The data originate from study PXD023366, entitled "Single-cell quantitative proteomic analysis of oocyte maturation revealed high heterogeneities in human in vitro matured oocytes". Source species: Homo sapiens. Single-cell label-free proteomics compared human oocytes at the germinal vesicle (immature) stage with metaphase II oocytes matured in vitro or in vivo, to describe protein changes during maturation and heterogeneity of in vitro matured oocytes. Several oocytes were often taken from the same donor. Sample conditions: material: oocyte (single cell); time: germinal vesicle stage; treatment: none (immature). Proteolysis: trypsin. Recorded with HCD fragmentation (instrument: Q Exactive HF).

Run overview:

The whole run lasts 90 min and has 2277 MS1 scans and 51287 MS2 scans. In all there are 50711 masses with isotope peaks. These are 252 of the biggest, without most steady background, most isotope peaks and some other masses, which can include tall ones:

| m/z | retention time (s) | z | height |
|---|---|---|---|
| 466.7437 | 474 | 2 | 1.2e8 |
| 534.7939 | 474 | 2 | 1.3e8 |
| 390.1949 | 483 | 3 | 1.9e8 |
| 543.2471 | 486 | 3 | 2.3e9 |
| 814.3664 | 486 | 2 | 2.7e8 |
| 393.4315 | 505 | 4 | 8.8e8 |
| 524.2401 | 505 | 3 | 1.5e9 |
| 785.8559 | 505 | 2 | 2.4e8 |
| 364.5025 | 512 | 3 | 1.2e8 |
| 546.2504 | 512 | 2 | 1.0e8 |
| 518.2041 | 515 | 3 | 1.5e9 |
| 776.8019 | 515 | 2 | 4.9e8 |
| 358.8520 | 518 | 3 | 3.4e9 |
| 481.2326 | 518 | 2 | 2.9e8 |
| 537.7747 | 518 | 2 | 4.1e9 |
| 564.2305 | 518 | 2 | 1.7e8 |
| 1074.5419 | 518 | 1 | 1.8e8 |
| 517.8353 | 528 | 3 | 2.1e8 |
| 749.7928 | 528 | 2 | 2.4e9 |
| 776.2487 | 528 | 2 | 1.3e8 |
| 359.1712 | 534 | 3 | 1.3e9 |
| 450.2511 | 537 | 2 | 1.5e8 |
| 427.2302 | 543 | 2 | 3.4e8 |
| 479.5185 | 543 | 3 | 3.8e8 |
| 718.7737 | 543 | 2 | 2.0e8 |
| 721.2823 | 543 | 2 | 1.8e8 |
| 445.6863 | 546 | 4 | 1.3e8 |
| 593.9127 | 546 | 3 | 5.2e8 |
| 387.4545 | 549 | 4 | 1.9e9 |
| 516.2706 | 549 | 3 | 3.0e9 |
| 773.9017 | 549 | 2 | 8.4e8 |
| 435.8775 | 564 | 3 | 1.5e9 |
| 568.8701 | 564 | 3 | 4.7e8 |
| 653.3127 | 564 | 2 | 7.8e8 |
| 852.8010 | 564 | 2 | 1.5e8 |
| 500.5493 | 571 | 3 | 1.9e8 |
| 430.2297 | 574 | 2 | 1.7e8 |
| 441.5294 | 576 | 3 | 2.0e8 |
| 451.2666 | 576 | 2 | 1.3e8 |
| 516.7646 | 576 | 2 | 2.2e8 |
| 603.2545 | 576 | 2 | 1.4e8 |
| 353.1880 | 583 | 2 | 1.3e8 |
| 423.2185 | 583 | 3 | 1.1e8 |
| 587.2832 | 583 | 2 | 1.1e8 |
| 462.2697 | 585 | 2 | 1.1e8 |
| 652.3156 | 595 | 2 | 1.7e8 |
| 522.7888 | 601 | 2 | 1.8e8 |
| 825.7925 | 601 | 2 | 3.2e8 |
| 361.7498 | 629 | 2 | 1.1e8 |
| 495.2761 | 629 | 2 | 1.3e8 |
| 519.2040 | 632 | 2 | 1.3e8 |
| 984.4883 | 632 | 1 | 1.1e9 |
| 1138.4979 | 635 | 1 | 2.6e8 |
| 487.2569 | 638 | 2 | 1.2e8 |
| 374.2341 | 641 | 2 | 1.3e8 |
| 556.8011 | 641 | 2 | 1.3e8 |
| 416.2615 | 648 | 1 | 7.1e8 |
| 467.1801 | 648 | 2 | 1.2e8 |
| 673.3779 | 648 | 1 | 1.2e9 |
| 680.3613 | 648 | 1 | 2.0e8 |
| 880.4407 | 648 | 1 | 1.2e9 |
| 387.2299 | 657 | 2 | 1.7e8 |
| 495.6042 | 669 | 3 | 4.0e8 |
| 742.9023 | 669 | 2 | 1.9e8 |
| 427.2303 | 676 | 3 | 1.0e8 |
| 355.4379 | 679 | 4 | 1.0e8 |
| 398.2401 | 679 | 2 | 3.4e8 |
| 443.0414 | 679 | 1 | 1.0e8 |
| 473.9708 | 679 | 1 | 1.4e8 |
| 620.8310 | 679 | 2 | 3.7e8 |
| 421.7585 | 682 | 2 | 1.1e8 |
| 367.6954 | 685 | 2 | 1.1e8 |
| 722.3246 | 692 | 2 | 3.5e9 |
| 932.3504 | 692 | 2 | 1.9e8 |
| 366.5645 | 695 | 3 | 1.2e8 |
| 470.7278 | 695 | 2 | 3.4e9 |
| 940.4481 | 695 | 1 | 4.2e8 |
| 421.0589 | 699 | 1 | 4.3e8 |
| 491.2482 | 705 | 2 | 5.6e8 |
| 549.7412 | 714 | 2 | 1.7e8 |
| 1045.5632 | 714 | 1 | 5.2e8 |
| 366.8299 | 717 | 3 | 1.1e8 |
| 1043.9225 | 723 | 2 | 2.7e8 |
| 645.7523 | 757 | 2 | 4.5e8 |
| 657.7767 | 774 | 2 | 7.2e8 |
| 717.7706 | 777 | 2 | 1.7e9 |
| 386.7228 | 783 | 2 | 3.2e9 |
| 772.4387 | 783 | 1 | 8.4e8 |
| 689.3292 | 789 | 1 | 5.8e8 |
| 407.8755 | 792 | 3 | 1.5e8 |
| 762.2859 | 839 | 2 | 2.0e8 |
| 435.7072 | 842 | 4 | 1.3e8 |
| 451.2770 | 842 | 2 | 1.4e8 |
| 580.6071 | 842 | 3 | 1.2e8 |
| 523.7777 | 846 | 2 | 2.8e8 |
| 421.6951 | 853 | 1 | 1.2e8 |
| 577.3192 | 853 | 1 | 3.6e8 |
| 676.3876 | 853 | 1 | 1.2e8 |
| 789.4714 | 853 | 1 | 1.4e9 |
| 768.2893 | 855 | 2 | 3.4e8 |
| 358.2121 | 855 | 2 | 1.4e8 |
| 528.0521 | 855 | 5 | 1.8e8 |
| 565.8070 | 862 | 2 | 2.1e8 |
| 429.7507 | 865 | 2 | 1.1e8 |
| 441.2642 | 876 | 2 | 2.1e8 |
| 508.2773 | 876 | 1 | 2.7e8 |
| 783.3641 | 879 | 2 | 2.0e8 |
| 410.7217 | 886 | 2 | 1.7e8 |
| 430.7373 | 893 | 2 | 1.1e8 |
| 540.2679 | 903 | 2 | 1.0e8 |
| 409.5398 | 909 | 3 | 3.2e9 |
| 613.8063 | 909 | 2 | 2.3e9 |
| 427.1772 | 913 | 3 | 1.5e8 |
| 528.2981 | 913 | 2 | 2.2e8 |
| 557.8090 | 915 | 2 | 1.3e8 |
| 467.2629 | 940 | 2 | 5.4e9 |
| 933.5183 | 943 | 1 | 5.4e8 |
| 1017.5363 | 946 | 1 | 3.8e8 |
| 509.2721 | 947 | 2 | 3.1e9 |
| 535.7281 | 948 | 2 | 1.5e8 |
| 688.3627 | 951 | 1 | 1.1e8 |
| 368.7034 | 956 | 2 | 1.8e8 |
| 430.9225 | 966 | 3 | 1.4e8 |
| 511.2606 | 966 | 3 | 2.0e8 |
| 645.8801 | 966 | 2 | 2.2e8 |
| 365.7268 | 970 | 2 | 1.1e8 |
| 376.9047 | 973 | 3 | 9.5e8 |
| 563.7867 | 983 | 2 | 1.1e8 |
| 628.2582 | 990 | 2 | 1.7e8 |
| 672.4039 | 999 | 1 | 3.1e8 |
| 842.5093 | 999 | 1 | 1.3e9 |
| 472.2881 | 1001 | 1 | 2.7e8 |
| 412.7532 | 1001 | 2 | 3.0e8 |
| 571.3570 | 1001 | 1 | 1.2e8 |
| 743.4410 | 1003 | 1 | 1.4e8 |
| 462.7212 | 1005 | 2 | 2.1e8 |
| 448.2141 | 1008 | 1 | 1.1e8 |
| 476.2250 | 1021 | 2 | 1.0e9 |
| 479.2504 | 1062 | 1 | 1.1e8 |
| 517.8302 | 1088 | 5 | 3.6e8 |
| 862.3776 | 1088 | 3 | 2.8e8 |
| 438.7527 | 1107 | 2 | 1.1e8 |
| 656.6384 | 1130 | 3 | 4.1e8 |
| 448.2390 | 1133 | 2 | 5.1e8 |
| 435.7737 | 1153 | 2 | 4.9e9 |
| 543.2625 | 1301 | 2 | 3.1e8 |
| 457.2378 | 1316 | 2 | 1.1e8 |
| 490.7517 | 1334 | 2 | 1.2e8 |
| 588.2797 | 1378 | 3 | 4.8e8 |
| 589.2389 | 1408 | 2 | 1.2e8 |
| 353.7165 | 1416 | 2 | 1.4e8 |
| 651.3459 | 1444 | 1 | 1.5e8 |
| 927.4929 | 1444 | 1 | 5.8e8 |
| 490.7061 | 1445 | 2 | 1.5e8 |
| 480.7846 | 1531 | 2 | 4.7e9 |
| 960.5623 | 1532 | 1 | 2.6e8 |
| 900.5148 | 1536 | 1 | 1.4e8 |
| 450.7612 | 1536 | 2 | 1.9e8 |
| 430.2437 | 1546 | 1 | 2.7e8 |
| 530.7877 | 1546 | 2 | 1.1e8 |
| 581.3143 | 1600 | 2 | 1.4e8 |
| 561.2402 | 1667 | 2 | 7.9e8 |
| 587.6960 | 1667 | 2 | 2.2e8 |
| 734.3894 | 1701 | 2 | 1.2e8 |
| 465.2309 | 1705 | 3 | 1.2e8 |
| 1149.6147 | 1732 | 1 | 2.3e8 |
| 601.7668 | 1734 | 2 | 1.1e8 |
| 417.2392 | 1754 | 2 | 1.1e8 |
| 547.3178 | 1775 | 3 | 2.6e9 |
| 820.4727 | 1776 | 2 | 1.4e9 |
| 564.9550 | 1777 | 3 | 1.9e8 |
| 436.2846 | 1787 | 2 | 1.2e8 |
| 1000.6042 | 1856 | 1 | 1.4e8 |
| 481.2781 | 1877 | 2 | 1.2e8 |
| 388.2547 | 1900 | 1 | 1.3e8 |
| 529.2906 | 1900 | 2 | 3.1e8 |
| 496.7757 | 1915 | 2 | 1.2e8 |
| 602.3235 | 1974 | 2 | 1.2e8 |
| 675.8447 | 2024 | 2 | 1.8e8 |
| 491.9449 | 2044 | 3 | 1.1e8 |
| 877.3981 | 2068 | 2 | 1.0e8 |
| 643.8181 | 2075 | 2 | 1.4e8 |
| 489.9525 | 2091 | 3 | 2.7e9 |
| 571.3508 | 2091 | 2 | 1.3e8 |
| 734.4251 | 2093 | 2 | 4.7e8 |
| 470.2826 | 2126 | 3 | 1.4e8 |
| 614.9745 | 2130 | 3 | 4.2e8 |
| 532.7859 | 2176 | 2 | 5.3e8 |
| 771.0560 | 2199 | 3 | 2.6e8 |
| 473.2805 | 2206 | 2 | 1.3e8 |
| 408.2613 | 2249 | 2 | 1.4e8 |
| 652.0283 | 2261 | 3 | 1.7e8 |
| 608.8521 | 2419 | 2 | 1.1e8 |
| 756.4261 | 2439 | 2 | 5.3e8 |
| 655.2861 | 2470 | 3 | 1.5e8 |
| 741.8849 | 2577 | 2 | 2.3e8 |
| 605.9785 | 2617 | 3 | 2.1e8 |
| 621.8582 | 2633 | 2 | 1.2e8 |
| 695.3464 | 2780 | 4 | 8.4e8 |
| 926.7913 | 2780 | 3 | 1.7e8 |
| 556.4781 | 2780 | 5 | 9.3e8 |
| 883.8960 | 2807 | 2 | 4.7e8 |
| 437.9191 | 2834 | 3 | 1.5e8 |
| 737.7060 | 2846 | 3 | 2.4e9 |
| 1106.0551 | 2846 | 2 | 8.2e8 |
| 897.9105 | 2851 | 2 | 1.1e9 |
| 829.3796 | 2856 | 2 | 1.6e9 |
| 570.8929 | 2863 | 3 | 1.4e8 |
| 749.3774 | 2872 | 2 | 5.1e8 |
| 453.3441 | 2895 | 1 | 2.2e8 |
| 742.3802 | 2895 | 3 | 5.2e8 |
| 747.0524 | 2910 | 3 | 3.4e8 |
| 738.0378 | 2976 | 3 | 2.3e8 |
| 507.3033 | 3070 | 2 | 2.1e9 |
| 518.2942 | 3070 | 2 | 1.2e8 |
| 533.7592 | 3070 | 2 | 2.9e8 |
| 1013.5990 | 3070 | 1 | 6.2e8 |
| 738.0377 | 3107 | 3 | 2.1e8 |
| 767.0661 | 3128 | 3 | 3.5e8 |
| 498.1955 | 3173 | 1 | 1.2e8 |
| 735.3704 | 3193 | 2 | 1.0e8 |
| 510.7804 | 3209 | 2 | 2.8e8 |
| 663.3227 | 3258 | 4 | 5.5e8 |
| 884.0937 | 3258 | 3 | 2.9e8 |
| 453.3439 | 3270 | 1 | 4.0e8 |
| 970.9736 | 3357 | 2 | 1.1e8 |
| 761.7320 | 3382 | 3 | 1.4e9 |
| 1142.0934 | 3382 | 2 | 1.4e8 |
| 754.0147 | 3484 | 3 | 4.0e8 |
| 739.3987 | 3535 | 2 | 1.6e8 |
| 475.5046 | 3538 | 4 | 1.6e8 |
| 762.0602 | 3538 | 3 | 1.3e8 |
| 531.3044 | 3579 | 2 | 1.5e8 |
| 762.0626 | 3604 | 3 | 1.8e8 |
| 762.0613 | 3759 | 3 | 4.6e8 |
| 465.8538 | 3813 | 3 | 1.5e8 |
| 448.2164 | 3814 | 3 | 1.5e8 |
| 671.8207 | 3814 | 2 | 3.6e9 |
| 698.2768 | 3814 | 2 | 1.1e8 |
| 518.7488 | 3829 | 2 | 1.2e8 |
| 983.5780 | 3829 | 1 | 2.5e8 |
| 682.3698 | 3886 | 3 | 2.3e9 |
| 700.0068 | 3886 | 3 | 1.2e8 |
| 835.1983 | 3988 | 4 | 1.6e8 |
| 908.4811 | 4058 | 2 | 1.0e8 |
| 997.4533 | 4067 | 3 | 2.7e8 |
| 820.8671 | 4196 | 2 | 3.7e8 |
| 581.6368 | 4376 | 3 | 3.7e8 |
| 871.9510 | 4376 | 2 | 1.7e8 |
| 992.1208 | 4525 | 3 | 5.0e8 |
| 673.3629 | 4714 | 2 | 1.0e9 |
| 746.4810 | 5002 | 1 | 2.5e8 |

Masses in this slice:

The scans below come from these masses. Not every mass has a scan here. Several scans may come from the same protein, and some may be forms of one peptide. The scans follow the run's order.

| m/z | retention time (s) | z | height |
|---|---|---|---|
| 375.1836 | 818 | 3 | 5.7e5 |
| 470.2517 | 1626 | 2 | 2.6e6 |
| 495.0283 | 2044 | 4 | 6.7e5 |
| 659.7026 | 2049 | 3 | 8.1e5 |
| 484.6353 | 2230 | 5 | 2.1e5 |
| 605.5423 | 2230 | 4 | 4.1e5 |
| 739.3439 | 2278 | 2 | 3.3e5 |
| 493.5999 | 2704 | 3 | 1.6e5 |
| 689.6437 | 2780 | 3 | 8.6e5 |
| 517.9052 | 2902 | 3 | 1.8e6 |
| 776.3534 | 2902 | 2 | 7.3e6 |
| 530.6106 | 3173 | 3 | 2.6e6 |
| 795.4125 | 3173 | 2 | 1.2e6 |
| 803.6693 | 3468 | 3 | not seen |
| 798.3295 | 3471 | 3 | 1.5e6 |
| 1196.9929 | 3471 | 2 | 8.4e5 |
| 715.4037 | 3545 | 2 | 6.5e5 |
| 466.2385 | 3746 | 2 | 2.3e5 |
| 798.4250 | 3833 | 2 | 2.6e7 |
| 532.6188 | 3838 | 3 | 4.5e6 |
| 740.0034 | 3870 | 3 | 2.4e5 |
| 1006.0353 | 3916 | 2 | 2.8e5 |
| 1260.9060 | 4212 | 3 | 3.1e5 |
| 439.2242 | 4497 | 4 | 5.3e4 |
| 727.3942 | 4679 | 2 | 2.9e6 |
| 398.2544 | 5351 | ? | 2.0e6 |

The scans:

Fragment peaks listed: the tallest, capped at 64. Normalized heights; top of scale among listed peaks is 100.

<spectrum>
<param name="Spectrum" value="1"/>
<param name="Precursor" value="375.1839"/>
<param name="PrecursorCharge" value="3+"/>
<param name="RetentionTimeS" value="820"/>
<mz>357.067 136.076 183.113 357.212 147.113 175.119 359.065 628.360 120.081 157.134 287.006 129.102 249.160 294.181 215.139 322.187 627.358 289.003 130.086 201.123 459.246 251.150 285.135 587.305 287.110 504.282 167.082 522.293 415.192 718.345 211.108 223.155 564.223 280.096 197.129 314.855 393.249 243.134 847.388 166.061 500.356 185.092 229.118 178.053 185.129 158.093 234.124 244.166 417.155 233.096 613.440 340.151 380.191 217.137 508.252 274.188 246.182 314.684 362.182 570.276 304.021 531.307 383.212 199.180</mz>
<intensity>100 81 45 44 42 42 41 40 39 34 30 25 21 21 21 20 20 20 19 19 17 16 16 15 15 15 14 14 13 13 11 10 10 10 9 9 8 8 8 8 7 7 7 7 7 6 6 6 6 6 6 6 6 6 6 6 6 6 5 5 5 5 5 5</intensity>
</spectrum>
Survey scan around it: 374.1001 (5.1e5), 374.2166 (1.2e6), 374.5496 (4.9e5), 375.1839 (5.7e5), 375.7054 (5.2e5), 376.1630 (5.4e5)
Fragment matches:
- immonium F, 120.08
- immonium Y, 136.08
- y(1)-NH3+, 158.09
- y(1)+, 175.12
- a(2)+, 249.16
- y(2)+, 322.19
- y(6)-H2O++, 415.19
- y(3)+, 459.25
- y(4)-NH3+, 570.28
- y(4)+, 587.31
- y(5)+, 718.35
- y(6)+, 847.39
ID: YIEMQHFR
Confidence: 99%
Protein: ATP-dependent DNA/RNA helicase DHX36 (DHX36, Q9H2U1)

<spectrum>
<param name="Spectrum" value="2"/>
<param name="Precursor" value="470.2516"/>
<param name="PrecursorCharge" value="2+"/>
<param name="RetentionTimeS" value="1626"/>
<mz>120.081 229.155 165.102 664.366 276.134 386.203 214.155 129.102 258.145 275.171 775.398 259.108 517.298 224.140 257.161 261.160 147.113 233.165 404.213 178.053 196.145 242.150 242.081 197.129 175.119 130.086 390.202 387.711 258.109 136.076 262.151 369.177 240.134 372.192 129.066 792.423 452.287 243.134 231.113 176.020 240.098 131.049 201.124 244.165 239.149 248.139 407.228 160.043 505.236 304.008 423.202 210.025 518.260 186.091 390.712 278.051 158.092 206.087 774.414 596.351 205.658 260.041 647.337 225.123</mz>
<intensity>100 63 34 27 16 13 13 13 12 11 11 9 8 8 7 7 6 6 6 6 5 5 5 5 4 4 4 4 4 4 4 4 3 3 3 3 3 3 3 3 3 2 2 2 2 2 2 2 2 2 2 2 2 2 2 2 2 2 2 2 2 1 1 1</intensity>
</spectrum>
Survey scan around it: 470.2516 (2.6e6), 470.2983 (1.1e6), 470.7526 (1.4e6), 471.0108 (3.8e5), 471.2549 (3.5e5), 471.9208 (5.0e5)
Fragment matches:
- immonium F, 120.08
- y(1)-H2O+, 129.10
- y(1)-NH3+, 130.09
- y(1)+, 147.11
- internal LE-H2O, 225.12
- internal FL-CO, 233.17
- internal EQ-H2O, 240.10
- internal LE, 243.13
- a(2)+, 248.14
- y(2)-H2O+, 257.16
- internal EQ, 258.11
- y(2)-NH3+, 258.15
- b(2)-NH3+, 259.11
- internal FL, 261.16
- y(2)+, 275.17
- b(2)+, 276.13
- internal FLE-H2O, 372.19
- y(3)-H2O+, 386.20
- y(6)-H2O++, 387.71
- internal FLE, 390.20
- y(3)+, 404.21
- b(3)+, 423.20
- y(4)+, 517.30
- internal QFLE, 518.26
- y(5)-NH3+, 647.34
- y(5)+, 664.37
- y(6)-H2O+, 774.41
- y(6)-NH3+, 775.40
- y(6)+, 792.42
ID: FQFLEQK
Confidence: 99%
Protein: Zygote arrest protein 1 (ZAR1, Q86SH2)

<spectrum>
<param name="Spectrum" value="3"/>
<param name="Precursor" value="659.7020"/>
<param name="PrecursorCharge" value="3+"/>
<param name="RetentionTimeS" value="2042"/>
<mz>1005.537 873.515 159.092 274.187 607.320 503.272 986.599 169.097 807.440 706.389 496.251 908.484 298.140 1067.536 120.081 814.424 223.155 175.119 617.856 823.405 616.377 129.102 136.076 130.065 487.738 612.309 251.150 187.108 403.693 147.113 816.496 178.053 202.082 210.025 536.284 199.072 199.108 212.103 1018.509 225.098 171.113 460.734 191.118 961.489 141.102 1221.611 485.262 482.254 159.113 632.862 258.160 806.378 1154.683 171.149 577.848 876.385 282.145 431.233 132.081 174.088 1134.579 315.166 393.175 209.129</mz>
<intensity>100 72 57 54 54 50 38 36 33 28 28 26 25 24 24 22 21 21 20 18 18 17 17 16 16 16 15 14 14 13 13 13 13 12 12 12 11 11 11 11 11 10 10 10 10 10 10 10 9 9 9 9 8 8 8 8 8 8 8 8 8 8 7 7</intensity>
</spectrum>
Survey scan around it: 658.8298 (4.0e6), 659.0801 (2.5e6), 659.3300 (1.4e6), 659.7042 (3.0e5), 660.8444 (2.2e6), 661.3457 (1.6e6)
Fragment matches:
- y(1)+, 175.12
- y(2)+, 274.19
- b(7)-NH3++, 403.69
- b(8)++, 460.73
- b(9)-NH3++, 487.74
- b(9)++, 496.25
- y(11)++, 577.85
- b(5)+, 612.31
- y(5)+, 616.38
- b(7)-NH3+, 806.38
- y(7)+, 816.50
- b(7)+, 823.41
- y(8)+, 873.52
- y(9)+, 986.60
- y(11)+, 1154.68
ID: RPKDDPNPAIGSITQLVR
Confidence: 99%
Protein: NACHT, LRR and PYD domains-containing protein 9 (NLRP9, Q7RTR0)

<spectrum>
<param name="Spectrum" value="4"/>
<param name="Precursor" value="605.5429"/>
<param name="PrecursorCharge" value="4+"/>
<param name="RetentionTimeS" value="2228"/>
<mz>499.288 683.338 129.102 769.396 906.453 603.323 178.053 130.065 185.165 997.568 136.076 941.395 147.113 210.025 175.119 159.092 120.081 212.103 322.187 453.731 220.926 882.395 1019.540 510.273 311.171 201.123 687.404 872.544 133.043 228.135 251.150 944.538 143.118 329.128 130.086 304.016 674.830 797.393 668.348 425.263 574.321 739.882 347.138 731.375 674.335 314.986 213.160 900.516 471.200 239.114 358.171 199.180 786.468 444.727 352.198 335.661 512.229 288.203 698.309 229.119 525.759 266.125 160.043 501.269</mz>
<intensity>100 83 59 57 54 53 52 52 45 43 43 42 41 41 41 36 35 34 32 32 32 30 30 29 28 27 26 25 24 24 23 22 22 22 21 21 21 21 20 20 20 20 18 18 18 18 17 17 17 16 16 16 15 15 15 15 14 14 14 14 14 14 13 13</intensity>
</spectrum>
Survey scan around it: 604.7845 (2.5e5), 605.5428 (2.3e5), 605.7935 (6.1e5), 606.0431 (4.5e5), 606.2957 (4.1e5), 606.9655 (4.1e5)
Fragment matches:
- immonium C(cam), 133.04
- immonium W, 159.09
- y(1)+, 175.12
- y(2)+, 288.20
- internal C(cam)SV-H2O, 329.13
- internal C(cam)SV, 347.14
- b(3)+, 352.20
- y(3)+, 425.26
- y(7)-H2O++, 444.73
- y(7)++, 453.73
- b(7)++, 471.20
- y(8)-H2O++, 501.27
- y(8)++, 510.27
- b(4)+, 512.23
- y(10)++, 603.32
- y(5)+, 668.35
- y(11)-H2O++, 674.34
- y(11)-NH3++, 674.83
- y(11)++, 683.34
- b(5)+, 698.31
- y(12)-NH3++, 731.38
- y(12)++, 739.88
- y(6)+, 769.40
- y(13)++, 797.39
- y(7)+, 906.45
- b(7)+, 941.40
- y(8)+, 1019.54
ID: ITHC(cam)WQDLC(cam)SVLHTNEHLR
Confidence: 99%
Protein: NACHT, LRR and PYD domains-containing protein 14 (NLRP14, Q86W24)
Likely also present: IVPNVLLEQGK [z=2] - y(1)+ 147.11, b(2)+ 213.16, y(5)+ 574.32, y(6)+ 687.40, y(7)+ 786.47, y(8)+ 900.52, y(9)+ 997.57

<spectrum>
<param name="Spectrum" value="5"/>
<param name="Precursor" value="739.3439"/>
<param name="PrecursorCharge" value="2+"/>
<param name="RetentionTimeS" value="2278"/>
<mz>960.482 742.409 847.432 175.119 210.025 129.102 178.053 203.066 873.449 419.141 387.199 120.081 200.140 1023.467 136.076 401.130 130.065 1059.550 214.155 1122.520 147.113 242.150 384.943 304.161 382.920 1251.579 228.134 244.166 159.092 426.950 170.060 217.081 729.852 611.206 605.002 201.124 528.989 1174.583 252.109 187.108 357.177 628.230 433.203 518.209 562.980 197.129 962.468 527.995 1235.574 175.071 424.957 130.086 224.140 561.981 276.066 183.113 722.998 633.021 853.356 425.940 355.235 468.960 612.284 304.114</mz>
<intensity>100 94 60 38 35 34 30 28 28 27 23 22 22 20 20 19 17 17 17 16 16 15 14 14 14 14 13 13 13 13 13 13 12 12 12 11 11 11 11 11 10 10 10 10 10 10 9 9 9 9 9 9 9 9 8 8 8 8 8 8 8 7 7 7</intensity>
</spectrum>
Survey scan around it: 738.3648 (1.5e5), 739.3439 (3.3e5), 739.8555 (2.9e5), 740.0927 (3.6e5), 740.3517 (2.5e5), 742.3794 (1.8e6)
Fragment matches:
- a(2)+, 175.07
- y(1)+, 175.12
- b(2)+, 203.07
- b(3)+, 304.11
- y(2)+, 304.16
- b(4)-H2O+, 401.13
- b(4)+, 419.14
- y(3)+, 433.20
- b(5)+, 518.21
- y(6)+, 742.41
- y(7)+, 873.45
- y(8)+, 960.48
- y(9)+, 1059.55
- y(10)+, 1174.58
ID: SDTDVSMPLVEER
Confidence: 99%
Protein: Queuosine 5'-phosphate N-glycosylase/hydrolase (QNG1, Q5T6V5)
Likely also present: QLIC(cam)DPSYIPDR [z=2] - b(2)+ 242.15, b(3)+ 355.24, y(3)+ 387.20, y(7)+ 847.43, y(10)+ 1235.57

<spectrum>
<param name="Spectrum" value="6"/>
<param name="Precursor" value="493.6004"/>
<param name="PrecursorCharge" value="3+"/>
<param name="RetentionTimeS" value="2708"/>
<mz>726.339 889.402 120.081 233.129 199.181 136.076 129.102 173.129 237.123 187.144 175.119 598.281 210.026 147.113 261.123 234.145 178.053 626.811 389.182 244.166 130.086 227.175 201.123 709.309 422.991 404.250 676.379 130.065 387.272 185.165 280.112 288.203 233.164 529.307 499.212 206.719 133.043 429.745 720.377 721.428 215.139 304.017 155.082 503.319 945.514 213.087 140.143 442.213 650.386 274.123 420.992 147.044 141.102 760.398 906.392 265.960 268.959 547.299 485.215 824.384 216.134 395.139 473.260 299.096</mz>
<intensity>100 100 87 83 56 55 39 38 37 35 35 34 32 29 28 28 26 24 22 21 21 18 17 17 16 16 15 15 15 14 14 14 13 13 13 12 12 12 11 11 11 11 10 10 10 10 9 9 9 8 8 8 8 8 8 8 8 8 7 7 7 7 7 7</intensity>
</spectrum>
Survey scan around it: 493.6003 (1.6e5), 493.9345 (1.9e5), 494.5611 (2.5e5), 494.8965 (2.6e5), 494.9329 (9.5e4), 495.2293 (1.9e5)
Fragment matches:
- immonium F, 120.08
- y(1)-H2O+, 129.10
- y(1)-NH3+, 130.09
- immonium C(cam), 133.04
- y(1)+, 147.11
- a(2)+, 199.18
- y(2)-H2O+, 216.13
- b(2)+, 227.18
- y(2)+, 234.15
- internal C(cam)FS, 395.14
- y(4)+, 404.25
- y(8)++, 429.75
- y(9)++, 473.26
- y(5)+, 503.32
- y(11)++, 626.81
- y(6)+, 650.39
- y(7)+, 721.43
- y(9)+, 945.51
ID: LLC(cam)FSHAFVGLSK
Confidence: 99%
Protein: Protein O-linked-mannose beta-1,4-N-acetylglucosaminyltransferase 2 (POMGNT2, Q8NAT1)

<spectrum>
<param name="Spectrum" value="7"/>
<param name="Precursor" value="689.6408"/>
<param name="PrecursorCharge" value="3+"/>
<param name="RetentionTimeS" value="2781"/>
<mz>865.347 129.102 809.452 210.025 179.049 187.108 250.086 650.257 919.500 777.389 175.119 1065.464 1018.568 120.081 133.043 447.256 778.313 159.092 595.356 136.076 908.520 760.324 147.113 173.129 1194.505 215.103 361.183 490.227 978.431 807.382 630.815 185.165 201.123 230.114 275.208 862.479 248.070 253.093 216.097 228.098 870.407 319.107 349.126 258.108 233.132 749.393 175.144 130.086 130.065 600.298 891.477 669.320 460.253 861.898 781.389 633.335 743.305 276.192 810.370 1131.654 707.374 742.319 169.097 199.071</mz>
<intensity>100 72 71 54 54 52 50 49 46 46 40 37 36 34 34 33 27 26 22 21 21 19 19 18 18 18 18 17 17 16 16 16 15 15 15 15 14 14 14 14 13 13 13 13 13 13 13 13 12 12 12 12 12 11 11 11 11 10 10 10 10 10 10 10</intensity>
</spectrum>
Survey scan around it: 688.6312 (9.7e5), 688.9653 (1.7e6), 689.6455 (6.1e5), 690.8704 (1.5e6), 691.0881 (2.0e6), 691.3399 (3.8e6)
Fragment matches:
- immonium C(cam), 133.04
- y(1)+, 175.12
- a(2)+, 230.11
- b(2)+, 258.11
- y(3)+, 361.18
- y(4)+, 490.23
- b(5)+, 600.30
- y(5)+, 650.26
- b(6)-H2O+, 742.32
- b(6)-NH3+, 743.31
- b(6)+, 760.32
- y(6)+, 778.31
- y(7)+, 865.35
- y(8)+, 978.43
- y(9)+, 1065.46
- y(10)+, 1194.51
ID: QEITQC(cam)LESLSQC(cam)EADR
Confidence: 99%
Protein: NACHT, LRR and PYD domains-containing protein 9 (NLRP9, Q7RTR0)

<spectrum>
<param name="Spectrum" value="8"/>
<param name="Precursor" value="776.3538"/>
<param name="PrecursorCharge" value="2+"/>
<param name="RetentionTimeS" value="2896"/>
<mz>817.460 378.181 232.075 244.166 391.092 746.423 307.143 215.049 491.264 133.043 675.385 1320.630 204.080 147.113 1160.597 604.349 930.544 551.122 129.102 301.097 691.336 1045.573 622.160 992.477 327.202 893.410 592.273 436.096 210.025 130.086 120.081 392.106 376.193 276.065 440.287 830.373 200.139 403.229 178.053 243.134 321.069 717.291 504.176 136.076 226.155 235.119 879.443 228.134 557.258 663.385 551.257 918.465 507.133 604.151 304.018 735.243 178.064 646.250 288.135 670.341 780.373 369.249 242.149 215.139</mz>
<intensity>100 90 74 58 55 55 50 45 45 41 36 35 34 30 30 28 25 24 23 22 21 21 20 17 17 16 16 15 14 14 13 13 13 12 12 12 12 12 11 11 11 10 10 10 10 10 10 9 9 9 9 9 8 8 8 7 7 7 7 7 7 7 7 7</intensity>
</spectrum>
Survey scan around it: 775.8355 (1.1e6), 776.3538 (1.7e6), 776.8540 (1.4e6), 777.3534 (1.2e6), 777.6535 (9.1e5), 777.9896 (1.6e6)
Fragment matches:
- y(1)-H2O+, 129.10
- y(1)-NH3+, 130.09
- immonium C(cam), 133.04
- y(1)+, 147.11
- a(2)+, 204.08
- b(2)+, 232.08
- internal C(cam)D, 276.07
- y(2)+, 307.14
- internal C(cam)C(cam), 321.07
- internal IAAA, 327.20
- internal AALI, 369.25
- y(3)+, 378.18
- internal C(cam)DD, 391.09
- b(3)+, 392.11
- internal C(cam)C(cam)D, 436.10
- y(4)+, 491.26
- internal C(cam)DDI, 504.18
- b(4)+, 507.13
- internal C(cam)C(cam)DD, 551.12
- b(5)-H2O+, 604.15
- y(5)+, 604.35
- b(5)+, 622.16
- y(6)+, 675.39
- b(6)+, 735.24
- y(7)+, 746.42
- y(8)+, 817.46
- y(9)+, 930.54
- y(10)+, 1045.57
- y(11)+, 1160.60
- y(12)+, 1320.63
ID: AC(cam)C(cam)DDIAAALIAC(cam)K
Confidence: 99%
Protein: NACHT, LRR and PYD domains-containing protein 9 (NLRP9, Q7RTR0)

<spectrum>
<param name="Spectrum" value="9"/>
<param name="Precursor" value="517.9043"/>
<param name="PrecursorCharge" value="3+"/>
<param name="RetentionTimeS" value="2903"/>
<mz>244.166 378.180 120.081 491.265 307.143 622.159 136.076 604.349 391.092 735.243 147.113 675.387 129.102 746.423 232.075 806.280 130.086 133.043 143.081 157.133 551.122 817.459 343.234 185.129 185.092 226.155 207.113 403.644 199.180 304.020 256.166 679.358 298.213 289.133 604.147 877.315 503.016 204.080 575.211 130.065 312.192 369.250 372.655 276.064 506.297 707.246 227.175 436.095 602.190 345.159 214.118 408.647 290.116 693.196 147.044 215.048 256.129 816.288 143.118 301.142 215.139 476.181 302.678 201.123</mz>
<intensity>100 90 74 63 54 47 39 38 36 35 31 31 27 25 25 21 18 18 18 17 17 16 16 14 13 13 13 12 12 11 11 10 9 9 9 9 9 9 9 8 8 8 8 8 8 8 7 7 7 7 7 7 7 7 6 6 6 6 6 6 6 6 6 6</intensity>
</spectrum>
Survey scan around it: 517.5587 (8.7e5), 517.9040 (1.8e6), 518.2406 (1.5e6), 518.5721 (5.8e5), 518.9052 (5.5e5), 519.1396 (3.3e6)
Same neutral mass as scan 8, in a different charge state and at about the same time. Recurring here: that scan's y(1)+, y(2)+, y(3)+, y(4)+, y(5)+, y(6)+, y(7)+ and y(8)+.
Fragment matches:
- y(1)-H2O+, 129.10
- y(1)-NH3+, 130.09
- immonium C(cam), 133.04
- internal AA, 143.08
- y(1)+, 147.11
- internal IA-CO, 157.13
- internal IA, 185.13
- internal LI-CO, 199.18
- a(2)+, 204.08
- internal AAA, 214.12
- internal LI, 227.18
- b(2)+, 232.08
- internal IAA, 256.17
- internal C(cam)D, 276.06
- y(2)-H2O+, 289.13
- y(2)-NH3+, 290.12
- internal ALI, 298.21
- y(5)++, 302.68
- y(2)+, 307.14
- internal IAC(cam), 345.16
- internal AALI, 369.25
- y(3)+, 378.18
- internal C(cam)DD, 391.09
- internal C(cam)C(cam)D, 436.10
- y(4)+, 491.27
- internal C(cam)C(cam)DD, 551.12
- b(5)-H2O+, 604.15
- y(5)+, 604.35
- b(5)+, 622.16
- y(6)+, 675.39
- a(6)+, 707.25
- b(6)+, 735.24
- y(7)+, 746.42
- b(7)+, 806.28
- y(8)+, 817.46
- b(8)+, 877.32
ID: AC(cam)C(cam)DDIAAALIAC(cam)K
Confidence: 99%
Protein: NACHT, LRR and PYD domains-containing protein 9 (NLRP9, Q7RTR0)

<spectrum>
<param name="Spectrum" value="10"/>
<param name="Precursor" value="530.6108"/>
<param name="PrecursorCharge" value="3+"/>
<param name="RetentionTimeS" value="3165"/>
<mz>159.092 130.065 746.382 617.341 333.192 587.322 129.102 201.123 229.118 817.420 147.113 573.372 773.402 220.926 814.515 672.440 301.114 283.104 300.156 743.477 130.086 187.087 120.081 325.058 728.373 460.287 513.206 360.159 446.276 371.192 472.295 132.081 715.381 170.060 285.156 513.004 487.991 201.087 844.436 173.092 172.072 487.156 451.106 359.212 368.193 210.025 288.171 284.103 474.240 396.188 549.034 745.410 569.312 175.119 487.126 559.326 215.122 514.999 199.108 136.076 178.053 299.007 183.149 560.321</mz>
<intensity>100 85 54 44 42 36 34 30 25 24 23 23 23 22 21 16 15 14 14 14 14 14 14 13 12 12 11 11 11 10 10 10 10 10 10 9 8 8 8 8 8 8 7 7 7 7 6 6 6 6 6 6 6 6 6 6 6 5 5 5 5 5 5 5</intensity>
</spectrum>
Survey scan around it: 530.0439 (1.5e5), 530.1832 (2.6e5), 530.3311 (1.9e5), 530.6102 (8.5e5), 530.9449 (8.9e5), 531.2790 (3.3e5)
Fragment matches:
- y(1)-H2O+, 129.10
- y(1)-NH3+, 130.09
- y(1)+, 147.11
- immonium W, 159.09
- internal GN, 172.07
- internal AE-CO, 173.09
- internal AE, 201.09
- internal LD-CO, 201.12
- internal LD, 229.12
- internal EGN-H2O, 283.10
- internal GNL, 285.16
- internal EGN, 301.11
- y(2)+, 333.19
- b(3)+, 359.21
- internal MLD, 360.16
- y(3)+, 446.28
- b(4)+, 472.30
- a(5)+, 559.33
- y(4)+, 560.32
- b(5)-H2O+, 569.31
- b(5)+, 587.32
- y(5)+, 617.34
- y(6)-H2O+, 728.37
- a(6)+, 745.41
- y(6)+, 746.38
- b(6)+, 773.40
- y(7)+, 817.42
- b(7)+, 844.44
ID: KVMLDWAEGNLWK
Confidence: 99%
Protein: NACHT, LRR and PYD domains-containing protein 9 (NLRP9, Q7RTR0)

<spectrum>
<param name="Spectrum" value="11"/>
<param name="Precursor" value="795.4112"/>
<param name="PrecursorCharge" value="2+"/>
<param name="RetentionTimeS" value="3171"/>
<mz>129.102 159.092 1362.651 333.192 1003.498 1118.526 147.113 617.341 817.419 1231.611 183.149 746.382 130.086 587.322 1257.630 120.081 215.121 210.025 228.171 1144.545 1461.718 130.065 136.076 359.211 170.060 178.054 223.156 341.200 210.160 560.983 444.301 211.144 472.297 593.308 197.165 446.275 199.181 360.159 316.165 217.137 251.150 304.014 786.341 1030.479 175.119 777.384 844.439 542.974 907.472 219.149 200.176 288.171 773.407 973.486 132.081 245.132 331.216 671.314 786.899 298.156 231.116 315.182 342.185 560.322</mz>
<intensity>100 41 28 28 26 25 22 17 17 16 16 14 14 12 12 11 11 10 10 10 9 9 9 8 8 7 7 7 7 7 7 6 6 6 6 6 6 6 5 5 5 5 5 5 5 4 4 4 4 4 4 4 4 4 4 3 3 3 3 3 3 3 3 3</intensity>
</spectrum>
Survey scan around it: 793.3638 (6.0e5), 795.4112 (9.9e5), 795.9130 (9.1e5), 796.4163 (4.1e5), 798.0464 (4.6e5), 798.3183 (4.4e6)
The same neutral mass as scan 10, in a different charge state and at about the same time. Shared peaks include scan 10's b(7)+, y(1)+, y(2)+, y(3)+, y(4)+, y(5)+, y(6)+ and y(7)+.
Fragment matches:
- y(1)-H2O+, 129.10
- y(1)-NH3+, 130.09
- y(1)+, 147.11
- immonium W, 159.09
- a(2)+, 200.18
- b(2)-H2O+, 210.16
- b(2)-NH3+, 211.14
- internal ML-CO, 217.14
- b(2)+, 228.17
- internal VM, 231.12
- internal ML, 245.13
- y(2)-H2O+, 315.18
- y(2)-NH3+, 316.17
- a(3)+, 331.22
- y(2)+, 333.19
- b(3)-H2O+, 341.20
- b(3)-NH3+, 342.19
- b(3)+, 359.21
- internal MLD, 360.16
- a(4)+, 444.30
- y(3)+, 446.28
- b(4)+, 472.30
- y(4)+, 560.32
- b(5)+, 587.32
- y(5)+, 617.34
- y(6)+, 746.38
- b(6)+, 773.41
- parent-NH3++, 786.90
- y(7)+, 817.42
- b(7)+, 844.44
- b(8)+, 973.49
- y(8)+, 1003.50
- y(9)+, 1118.53
- b(10)+, 1144.55
- y(10)+, 1231.61
- b(11)+, 1257.63
- y(11)+, 1362.65
- y(12)+, 1461.72
ID: KVMLDWAEGNLWK
Confidence: 99%
Protein: NACHT, LRR and PYD domains-containing protein 9 (NLRP9, Q7RTR0)

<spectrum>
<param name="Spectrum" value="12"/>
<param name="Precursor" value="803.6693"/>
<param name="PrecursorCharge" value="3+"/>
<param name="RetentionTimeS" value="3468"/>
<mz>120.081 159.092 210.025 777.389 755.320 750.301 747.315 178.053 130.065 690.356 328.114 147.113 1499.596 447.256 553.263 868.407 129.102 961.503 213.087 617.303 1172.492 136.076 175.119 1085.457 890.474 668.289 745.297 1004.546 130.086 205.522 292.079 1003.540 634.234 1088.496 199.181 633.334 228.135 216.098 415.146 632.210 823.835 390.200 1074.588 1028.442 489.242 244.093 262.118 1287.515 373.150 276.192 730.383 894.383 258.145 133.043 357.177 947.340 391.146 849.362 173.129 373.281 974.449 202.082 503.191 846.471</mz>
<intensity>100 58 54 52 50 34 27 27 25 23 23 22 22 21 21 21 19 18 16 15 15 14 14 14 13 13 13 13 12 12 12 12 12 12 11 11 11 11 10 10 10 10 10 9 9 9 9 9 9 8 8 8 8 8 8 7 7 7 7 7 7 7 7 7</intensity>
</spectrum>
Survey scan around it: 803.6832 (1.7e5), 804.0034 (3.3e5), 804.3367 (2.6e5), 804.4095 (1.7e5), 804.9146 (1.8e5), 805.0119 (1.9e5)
Fragment matches:
- immonium F, 120.08
- y(1)-H2O+, 129.10
- y(1)-NH3+, 130.09
- immonium C(cam), 133.04
- immonium Y, 136.08
- y(1)+, 147.11
- y(2)-H2O+, 258.15
- internal PDD, 328.11
- internal ENI, 357.18
- y(3)+, 390.20
- internal PDDS, 415.15
- internal C(cam)VEN, 503.19
- y(4)+, 553.26
- y(5)+, 668.29
- b(6)-H2O+, 745.30
- y(13)++, 750.30
- y(6)+, 755.32
- y(14)++, 823.84
- y(7)+, 868.41
- y(8)+, 1028.44
- y(9)+, 1085.46
- y(10)+, 1172.49
- y(11)+, 1287.52
- y(13)+, 1499.60
ID: M(ox)C(cam)VENIFPDDSGC(cam)ISDYNEK
Confidence: 70%
Next best: MC(cam)VENIFP(ox)DDSGC(cam)ISDYNEK - 15%
Protein: NACHT, LRR and PYD domains-containing protein 9 (NLRP9, Q7RTR0)

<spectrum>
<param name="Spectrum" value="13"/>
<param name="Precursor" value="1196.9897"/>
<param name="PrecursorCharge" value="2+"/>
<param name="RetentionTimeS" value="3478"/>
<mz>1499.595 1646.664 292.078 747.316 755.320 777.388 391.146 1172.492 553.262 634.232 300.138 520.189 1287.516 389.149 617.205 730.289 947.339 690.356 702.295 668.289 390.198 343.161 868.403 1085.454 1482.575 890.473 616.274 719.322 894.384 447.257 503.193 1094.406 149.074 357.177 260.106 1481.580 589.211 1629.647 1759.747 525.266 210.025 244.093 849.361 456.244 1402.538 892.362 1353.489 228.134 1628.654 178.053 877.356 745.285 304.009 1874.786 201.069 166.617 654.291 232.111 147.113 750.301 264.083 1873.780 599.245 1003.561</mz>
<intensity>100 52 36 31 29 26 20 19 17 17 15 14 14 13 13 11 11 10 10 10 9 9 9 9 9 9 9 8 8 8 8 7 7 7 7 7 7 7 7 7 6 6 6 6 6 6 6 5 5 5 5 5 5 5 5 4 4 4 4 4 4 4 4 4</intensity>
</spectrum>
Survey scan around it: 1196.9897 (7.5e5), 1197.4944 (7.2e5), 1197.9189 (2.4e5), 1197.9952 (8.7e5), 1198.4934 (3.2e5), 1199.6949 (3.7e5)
Fragment matches:
- y(1)+, 147.11
- internal NI, 228.13
- internal C(cam)V-CO, 232.11
- internal EN, 244.09
- internal C(cam)V, 260.11
- a(2)+, 264.08
- b(2)+, 292.08
- internal VEN, 343.16
- internal ENI, 357.18
- internal C(cam)VE, 389.15
- y(3)+, 390.20
- b(3)+, 391.15
- internal VENI, 456.24
- internal C(cam)VEN, 503.19
- b(4)+, 520.19
- y(4)+, 553.26
- b(5)-NH3+, 617.21
- b(5)+, 634.23
- y(5)+, 668.29
- a(6)+, 719.32
- b(6)-NH3+, 730.29
- b(6)+, 747.32
- y(13)++, 750.30
- y(6)+, 755.32
- y(7)+, 868.40
- b(7)-NH3+, 877.36
- b(7)+, 894.38
- y(9)+, 1085.45
- y(10)+, 1172.49
- y(11)+, 1287.52
- y(12)+, 1402.54
- y(13)-H2O+, 1481.58
- y(13)-NH3+, 1482.58
- y(13)+, 1499.60
- y(14)-H2O+, 1628.65
- y(14)-NH3+, 1629.65
- y(14)+, 1646.66
- y(15)+, 1759.75
- y(16)+, 1873.78
- y(16)+ M+1, 1874.79
ID: MC(cam)VENIFPDDSGC(cam)ISDYNEK
Confidence: 99%
Protein: NACHT, LRR and PYD domains-containing protein 9 (NLRP9, Q7RTR0)

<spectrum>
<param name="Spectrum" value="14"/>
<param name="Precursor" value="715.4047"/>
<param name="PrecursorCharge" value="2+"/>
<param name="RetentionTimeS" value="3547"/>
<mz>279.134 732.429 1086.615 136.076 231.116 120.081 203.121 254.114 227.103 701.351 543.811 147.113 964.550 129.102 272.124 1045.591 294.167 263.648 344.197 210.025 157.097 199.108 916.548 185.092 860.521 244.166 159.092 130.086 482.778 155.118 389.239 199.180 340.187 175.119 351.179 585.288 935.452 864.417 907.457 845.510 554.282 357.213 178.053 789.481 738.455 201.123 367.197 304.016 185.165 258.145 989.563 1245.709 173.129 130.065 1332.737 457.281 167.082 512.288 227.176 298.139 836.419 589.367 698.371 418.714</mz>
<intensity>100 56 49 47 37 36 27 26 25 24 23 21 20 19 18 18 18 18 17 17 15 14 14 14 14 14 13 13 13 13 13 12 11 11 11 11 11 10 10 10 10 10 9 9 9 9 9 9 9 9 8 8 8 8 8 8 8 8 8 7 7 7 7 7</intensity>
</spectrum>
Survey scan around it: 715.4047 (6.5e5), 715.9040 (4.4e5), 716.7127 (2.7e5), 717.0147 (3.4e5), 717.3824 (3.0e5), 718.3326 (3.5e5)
Fragment matches:
- y(1)+, 175.12
- a(2)+, 203.12
- b(2)+, 231.12
- b(3)+, 344.20
- y(10)++, 543.81
- y(5)+, 589.37
- y(7)+, 789.48
- y(8)+, 860.52
- y(9)+, 989.56
- y(10)+, 1086.62
ID: VMLPEASLLVTTR
Confidence: 90%
Protein: NACHT, LRR and PYD domains-containing protein 14 (NLRP14, Q86W24)
Likely also present: PSSIEAIPFVIEK [z=2] - y(1)+ 147.11, b(2)+ 185.09, b(3)+ 272.12, y(3)+ 389.24, b(6)+ 585.29, b(7)+ 698.37, y(6)+ 732.43, y(7)+ 845.51, y(8)+ 916.55, y(9)+ 1045.59, y(11)+ 1245.71, y(12)+ 1332.74

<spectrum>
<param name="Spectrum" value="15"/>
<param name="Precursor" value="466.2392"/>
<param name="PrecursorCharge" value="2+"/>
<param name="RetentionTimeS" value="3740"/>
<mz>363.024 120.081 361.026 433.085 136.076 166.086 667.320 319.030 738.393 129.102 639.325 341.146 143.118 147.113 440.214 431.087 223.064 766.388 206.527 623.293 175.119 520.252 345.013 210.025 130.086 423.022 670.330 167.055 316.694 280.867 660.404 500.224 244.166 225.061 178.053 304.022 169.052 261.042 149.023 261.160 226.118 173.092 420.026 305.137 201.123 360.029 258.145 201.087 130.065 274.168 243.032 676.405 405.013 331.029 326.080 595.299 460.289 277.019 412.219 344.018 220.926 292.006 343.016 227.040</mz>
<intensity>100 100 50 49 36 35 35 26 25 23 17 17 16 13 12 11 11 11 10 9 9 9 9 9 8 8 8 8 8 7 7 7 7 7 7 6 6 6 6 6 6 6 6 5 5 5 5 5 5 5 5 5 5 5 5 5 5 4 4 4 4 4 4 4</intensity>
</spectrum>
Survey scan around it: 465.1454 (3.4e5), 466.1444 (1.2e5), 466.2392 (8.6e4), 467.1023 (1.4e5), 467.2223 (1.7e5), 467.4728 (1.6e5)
Fragment matches: no assignments
ID: not identified

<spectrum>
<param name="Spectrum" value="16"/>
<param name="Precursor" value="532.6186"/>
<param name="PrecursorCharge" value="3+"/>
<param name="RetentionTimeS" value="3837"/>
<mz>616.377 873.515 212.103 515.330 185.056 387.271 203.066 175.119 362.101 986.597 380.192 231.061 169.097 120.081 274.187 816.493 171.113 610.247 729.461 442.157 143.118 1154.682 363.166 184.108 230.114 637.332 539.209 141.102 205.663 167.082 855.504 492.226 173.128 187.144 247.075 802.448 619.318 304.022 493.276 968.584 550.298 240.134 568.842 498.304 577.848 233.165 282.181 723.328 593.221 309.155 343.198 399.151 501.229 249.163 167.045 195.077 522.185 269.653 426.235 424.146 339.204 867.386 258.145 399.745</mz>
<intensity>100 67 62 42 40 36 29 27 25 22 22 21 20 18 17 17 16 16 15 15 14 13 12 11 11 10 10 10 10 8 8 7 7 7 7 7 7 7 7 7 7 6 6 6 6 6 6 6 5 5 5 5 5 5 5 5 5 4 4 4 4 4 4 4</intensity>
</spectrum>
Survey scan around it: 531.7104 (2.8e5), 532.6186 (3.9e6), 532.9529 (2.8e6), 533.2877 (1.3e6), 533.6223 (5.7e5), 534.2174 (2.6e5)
Relative to scan 3, this peptide measures about 381.25 Da lighter. The peaks in common include scan 3's y(1)+, y(2)+, y(5)+, y(7)+, y(8)+, y(9)+, y(11)+ and y(11)++. Moved by the same mass: that scan's b(5)+ to 231.06 (b(2)+ here), b(7)+ to 442.16 (b(4)+ here).
Fragment matches:
- internal PA-CO, 141.10
- internal IG-CO, 143.12
- internal PA, 169.10
- internal IG, 171.11
- y(1)+, 175.12
- internal PN-CO, 184.11
- a(2)+, 203.07
- internal PN, 212.10
- internal TQ, 230.11
- b(2)+, 231.06
- internal IGS-H2O, 240.13
- internal IGS, 258.15
- y(2)+, 274.19
- internal PAI, 282.18
- internal PNP, 309.16
- internal PAIG, 339.20
- internal ITQ, 343.20
- internal PNPA, 380.19
- y(3)+, 387.27
- y(7)-H2O++, 399.75
- b(4)-H2O+, 424.15
- internal PAIGS, 426.24
- b(4)+, 442.16
- internal PNPAI, 493.28
- y(4)-NH3+, 498.30
- y(4)+, 515.33
- b(5)-NH3+, 522.19
- b(5)+, 539.21
- internal PNPAIG, 550.30
- y(11)-H2O++, 568.84
- y(11)++, 577.85
- b(6)-NH3+, 593.22
- b(6)+, 610.25
- y(5)+, 616.38
- b(7)+, 723.33
- y(6)+, 729.46
- y(7)+, 816.49
- y(8)-H2O+, 855.50
- b(9)+, 867.39
- y(8)+, 873.52
- y(9)-H2O+, 968.58
- y(9)+, 986.60
- y(11)+, 1154.68
ID: DDPNPAIGSITQLVR
Confidence: 99%
Protein: NACHT, LRR and PYD domains-containing protein 9 (NLRP9, Q7RTR0)

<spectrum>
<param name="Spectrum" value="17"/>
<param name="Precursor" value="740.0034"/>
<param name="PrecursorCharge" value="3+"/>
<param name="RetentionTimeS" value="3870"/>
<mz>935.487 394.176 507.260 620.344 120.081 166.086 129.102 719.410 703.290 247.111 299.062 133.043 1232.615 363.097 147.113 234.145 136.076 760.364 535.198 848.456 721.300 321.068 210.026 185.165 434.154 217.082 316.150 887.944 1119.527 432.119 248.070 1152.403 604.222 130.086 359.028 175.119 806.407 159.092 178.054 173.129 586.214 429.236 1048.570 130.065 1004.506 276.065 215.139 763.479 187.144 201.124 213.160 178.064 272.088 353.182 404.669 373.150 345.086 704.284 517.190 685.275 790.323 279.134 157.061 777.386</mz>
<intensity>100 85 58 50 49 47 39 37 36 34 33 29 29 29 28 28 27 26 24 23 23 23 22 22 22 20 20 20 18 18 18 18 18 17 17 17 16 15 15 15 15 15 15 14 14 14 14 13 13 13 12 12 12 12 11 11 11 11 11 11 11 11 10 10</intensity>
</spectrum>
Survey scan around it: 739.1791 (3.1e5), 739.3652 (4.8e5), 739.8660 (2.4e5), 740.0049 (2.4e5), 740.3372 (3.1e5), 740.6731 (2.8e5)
Fragment matches:
- y(1)-H2O+, 129.10
- y(1)-NH3+, 130.09
- a(1)+, 133.04
- y(1)+, 147.11
- internal SI-CO, 173.13
- internal VL-CO, 185.17
- internal LT-CO, 187.14
- internal SI, 201.12
- internal VL, 213.16
- internal LT, 215.14
- internal SE, 217.08
- y(2)+, 234.15
- internal SC(cam), 248.07
- internal C(cam)D, 276.07
- internal DSI, 316.15
- b(2)+, 321.07
- internal SC(cam)D-H2O, 345.09
- internal SC(cam)D, 363.10
- y(3)+, 394.18
- internal ISEV, 429.24
- b(3)+, 434.15
- y(4)+, 507.26
- b(4)-H2O+, 517.19
- b(4)+, 535.20
- b(5)-H2O+, 604.22
- y(5)+, 620.34
- b(6)-H2O+, 703.29
- y(6)+, 719.41
- b(6)+, 721.30
- b(7)-H2O+, 790.32
- y(7)+, 848.46
- y(8)+, 935.49
- y(9)+, 1048.57
- b(10)-H2O+, 1152.40
- y(11)-H2O+, 1232.62
ID: C(cam)C(cam)LTSVSC(cam)DSISEVLLC(cam)SK
Confidence: 99%
Protein: NACHT, LRR and PYD domains-containing protein 9 (NLRP9, Q7RTR0)

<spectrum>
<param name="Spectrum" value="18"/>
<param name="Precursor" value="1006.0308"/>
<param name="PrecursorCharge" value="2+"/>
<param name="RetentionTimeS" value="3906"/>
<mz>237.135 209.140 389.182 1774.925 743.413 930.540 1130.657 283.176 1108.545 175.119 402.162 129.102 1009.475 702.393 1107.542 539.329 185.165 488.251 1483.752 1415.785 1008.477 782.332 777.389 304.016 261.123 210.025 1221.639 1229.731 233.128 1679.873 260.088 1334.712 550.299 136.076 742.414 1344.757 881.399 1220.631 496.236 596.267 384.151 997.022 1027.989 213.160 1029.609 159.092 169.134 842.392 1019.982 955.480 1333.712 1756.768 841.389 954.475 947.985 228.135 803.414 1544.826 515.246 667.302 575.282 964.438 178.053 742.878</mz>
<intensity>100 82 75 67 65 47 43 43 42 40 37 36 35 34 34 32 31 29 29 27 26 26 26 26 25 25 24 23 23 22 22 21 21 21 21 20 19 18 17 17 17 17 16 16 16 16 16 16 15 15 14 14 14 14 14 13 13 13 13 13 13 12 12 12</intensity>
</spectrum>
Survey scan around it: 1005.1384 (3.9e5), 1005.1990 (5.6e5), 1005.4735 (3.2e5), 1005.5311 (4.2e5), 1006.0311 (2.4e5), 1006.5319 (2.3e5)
Fragment matches:
- y(1)+, 175.12
- a(2)+, 209.14
- b(2)+, 237.14
- y(4)+, 550.30
- b(5)+, 596.27
- b(6)+, 667.30
- b(7)+, 782.33
- b(8)+, 881.40
- y(8)+, 930.54
- b(9)-H2O+, 964.44
- parent-H2O++, 997.02
- y(9)+, 1029.61
- y(10)+, 1130.66
- y(11)+, 1229.73
- y(12)+, 1344.76
- y(13)+, 1415.79
- y(14)+, 1544.83
- y(16)+, 1774.93
ID: HVTEEADVTVGPLIFLDR
Confidence: 99%
Protein: Zona pellucida sperm-binding protein 3 (ZP3, P21754)

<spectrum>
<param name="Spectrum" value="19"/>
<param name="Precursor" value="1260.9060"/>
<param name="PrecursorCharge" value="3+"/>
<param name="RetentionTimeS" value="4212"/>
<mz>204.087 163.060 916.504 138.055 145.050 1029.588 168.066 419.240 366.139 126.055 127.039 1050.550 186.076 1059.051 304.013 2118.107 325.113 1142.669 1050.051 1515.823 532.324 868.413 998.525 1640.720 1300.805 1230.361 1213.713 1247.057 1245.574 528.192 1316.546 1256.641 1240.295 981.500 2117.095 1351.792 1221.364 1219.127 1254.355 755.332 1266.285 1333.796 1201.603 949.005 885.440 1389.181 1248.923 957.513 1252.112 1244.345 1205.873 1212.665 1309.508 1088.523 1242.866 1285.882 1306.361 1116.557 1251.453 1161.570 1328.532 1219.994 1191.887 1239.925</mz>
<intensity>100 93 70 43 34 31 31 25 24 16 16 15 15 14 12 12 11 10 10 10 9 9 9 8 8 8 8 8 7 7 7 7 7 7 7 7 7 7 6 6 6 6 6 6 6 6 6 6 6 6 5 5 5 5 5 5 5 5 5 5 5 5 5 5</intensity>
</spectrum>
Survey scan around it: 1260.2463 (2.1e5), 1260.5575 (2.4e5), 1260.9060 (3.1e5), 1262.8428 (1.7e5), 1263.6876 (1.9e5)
Fragment matches:
- oxonium HexNAc fragment, 138.06
- oxonium HexNAc-2H2O, 168.07
- oxonium HexNAc-H2O, 186.08
- oxonium HexNAc, 204.09
- oxonium HexHexNAc, 366.14
- y(3)+, 419.24
- oxonium Hex2HexNAc, 528.19
- y(4)+, 532.32
- b(8)-NH3+, 755.33
- b(9)-NH3+, 868.41
- b(9)+, 885.44
- y(7)+, 916.50
- Y0++, 957.51
- b(10)-NH3+, 981.50
- b(10)+, 998.53
- y(8)+, 1029.59
- Y1++, 1059.05
- y(9)+, 1142.67
- y(10)+, 1213.71
- y(13)+, 1515.82
- Y1+, 2117.10
- Y1+ M+1, 2118.11
ID: QGN(HexNAc6Hex4)VSSQAILPTWLPFR
Confidence: 90%
Protein: Zona pellucida sperm-binding protein 3 (ZP3, P21754)

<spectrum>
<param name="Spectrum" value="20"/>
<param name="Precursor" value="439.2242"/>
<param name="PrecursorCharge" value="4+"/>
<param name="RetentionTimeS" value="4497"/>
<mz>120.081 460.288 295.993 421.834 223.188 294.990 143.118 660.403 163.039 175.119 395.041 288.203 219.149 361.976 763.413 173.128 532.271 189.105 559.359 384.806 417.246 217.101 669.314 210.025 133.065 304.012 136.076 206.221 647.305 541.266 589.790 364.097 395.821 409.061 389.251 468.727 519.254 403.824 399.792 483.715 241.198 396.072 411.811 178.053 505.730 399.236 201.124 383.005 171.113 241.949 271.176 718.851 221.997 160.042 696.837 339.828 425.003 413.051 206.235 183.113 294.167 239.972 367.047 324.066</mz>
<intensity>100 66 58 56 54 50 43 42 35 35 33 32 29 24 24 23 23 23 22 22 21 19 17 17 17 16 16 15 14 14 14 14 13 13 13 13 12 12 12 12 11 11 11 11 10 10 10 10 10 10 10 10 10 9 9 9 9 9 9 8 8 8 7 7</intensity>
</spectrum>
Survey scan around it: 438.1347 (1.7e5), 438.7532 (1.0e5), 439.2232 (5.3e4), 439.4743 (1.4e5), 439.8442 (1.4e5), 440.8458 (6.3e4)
Fragment matches:
- immonium F, 120.08
- a(2)+, 143.12
- b(2)+, 171.11
- y(1)+, 175.12
- y(2)-NH3+, 271.18
- y(2)+, 288.20
- a(4)+, 389.25
- b(4)-H2O+, 399.24
- b(4)+, 417.25
- b(5)+, 532.27
- y(11)++, 669.31
- y(12)++, 718.85
ID: AVFVDLEPTVIDEIR, carrying a calcium ion in place of two protons (+37.947 Da) at an undetermined site
Confidence: 40%
Protein: Tubulin alpha-4A chain (TUBA4A, P68366), if the peptide is right

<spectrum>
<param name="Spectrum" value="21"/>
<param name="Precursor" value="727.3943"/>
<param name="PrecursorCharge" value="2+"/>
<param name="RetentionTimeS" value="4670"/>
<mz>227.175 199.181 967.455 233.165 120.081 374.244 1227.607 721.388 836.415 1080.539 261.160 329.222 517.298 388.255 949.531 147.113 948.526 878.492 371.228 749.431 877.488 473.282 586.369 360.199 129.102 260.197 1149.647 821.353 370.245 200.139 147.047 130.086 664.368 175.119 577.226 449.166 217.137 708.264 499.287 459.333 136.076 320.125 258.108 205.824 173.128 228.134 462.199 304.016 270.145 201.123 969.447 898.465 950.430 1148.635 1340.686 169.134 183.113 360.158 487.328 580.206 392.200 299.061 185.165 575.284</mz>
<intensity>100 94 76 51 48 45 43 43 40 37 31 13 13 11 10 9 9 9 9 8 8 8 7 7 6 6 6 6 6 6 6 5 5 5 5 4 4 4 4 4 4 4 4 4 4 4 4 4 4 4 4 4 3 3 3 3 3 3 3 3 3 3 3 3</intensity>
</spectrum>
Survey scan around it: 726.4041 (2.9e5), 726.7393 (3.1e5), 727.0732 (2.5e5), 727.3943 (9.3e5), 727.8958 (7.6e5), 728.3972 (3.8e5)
Fragment matches:
- immonium F, 120.08
- y(1)-H2O+, 129.10
- y(1)-NH3+, 130.09
- y(1)+, 147.11
- a(2)+, 199.18
- b(2)+, 227.18
- internal LF-CO, 233.17
- internal EQ, 258.11
- y(2)+, 260.20
- internal LF, 261.16
- internal DGF, 320.13
- internal IMD, 360.16
- y(3)-H2O+, 370.25
- y(3)-NH3+, 371.23
- b(3)+, 374.24
- y(3)+, 388.26
- internal FIM, 392.20
- internal DGFE, 449.17
- a(4)+, 459.33
- internal GFEQ, 462.20
- b(4)+, 487.33
- y(4)-H2O+, 499.29
- y(4)+, 517.30
- y(5)+, 664.37
- y(6)+, 721.39
- y(7)+, 836.42
- y(8)-NH3+, 950.43
- y(8)+, 967.46
- y(9)+, 1080.54
- y(10)+, 1227.61
- y(11)+, 1340.69
ID: ILFIMDGFEQLK
Confidence: 99%
Protein: NACHT, LRR and PYD domains-containing protein 9 (NLRP9, Q7RTR0)

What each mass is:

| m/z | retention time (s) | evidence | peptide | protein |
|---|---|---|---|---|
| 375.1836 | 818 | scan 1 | YIEMQHFR | DHX36 |
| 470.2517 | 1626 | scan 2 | FQFLEQK | ZAR1 |
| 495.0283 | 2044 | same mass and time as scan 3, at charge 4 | RPKDDPNPAIGSITQLVR | NLRP9 |
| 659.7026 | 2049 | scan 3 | RPKDDPNPAIGSITQLVR | NLRP9 |
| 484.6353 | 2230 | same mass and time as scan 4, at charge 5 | ITHC(cam)WQDLC(cam)SVLHTNEHLR | NLRP14 |
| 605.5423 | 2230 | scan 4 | ITHC(cam)WQDLC(cam)SVLHTNEHLR | NLRP14 |
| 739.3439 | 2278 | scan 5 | SDTDVSMPLVEER | QNG1 |
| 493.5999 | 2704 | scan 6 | LLC(cam)FSHAFVGLSK | POMGNT2 |
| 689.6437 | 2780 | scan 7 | QEITQC(cam)LESLSQC(cam)EADR | NLRP9 |
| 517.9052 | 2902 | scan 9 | AC(cam)C(cam)DDIAAALIAC(cam)K | NLRP9 |
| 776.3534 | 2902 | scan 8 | AC(cam)C(cam)DDIAAALIAC(cam)K | NLRP9 |
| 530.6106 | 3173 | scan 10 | KVMLDWAEGNLWK | NLRP9 |
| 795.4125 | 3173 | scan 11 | KVMLDWAEGNLWK | NLRP9 |
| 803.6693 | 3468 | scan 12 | M(ox)C(cam)VENIFPDDSGC(cam)ISDYNEK (site uncertain) | NLRP9 |
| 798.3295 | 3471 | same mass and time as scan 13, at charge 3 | MC(cam)VENIFPDDSGC(cam)ISDYNEK | NLRP9 |
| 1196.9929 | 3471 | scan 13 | MC(cam)VENIFPDDSGC(cam)ISDYNEK | NLRP9 |
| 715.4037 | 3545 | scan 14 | VMLPEASLLVTTR | NLRP14 |
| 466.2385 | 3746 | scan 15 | no label | - |
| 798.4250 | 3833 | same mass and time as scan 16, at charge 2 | DDPNPAIGSITQLVR | NLRP9 |
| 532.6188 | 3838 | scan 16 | DDPNPAIGSITQLVR | NLRP9 |
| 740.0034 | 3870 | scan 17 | C(cam)C(cam)LTSVSC(cam)DSISEVLLC(cam)SK | NLRP9 |
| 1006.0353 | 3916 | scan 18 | HVTEEADVTVGPLIFLDR | ZP3 |
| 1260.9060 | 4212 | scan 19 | QGN(HexNAc6Hex4)VSSQAILPTWLPFR | ZP3 |
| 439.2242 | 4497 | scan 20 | AVFVDLEPTVIDEIR, carrying a calcium ion in place of two protons (+37.947 Da) at an undetermined site (only a guess) | TUBA4A, if the peptide is right |
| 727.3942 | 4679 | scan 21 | ILFIMDGFEQLK | NLRP9 |
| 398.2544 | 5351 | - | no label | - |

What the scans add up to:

- Scans 3, 7, 8, 9, 10, 11, 12, 13, 16, 17 and 21: 8 peptides of NACHT, LRR and PYD domains-containing protein 9 (NLRP9, Q7RTR0). These scans cover residues 164-176, 223-234, 461-478, 521-537, 596-615, 781-799 and 900-913 of its 991 residues.
- Scans 4 and 14: 2 peptides of NACHT, LRR and PYD domains-containing protein 14 (NLRP14, Q86W24). These scans cover residues 296-308 and 658-676 of its 1093 residues.
- Scans 18 and 19: 2 peptides of Zona pellucida sperm-binding protein 3 (ZP3, P21754). These scans cover residues 145-161 and 353-370 of its 424 residues.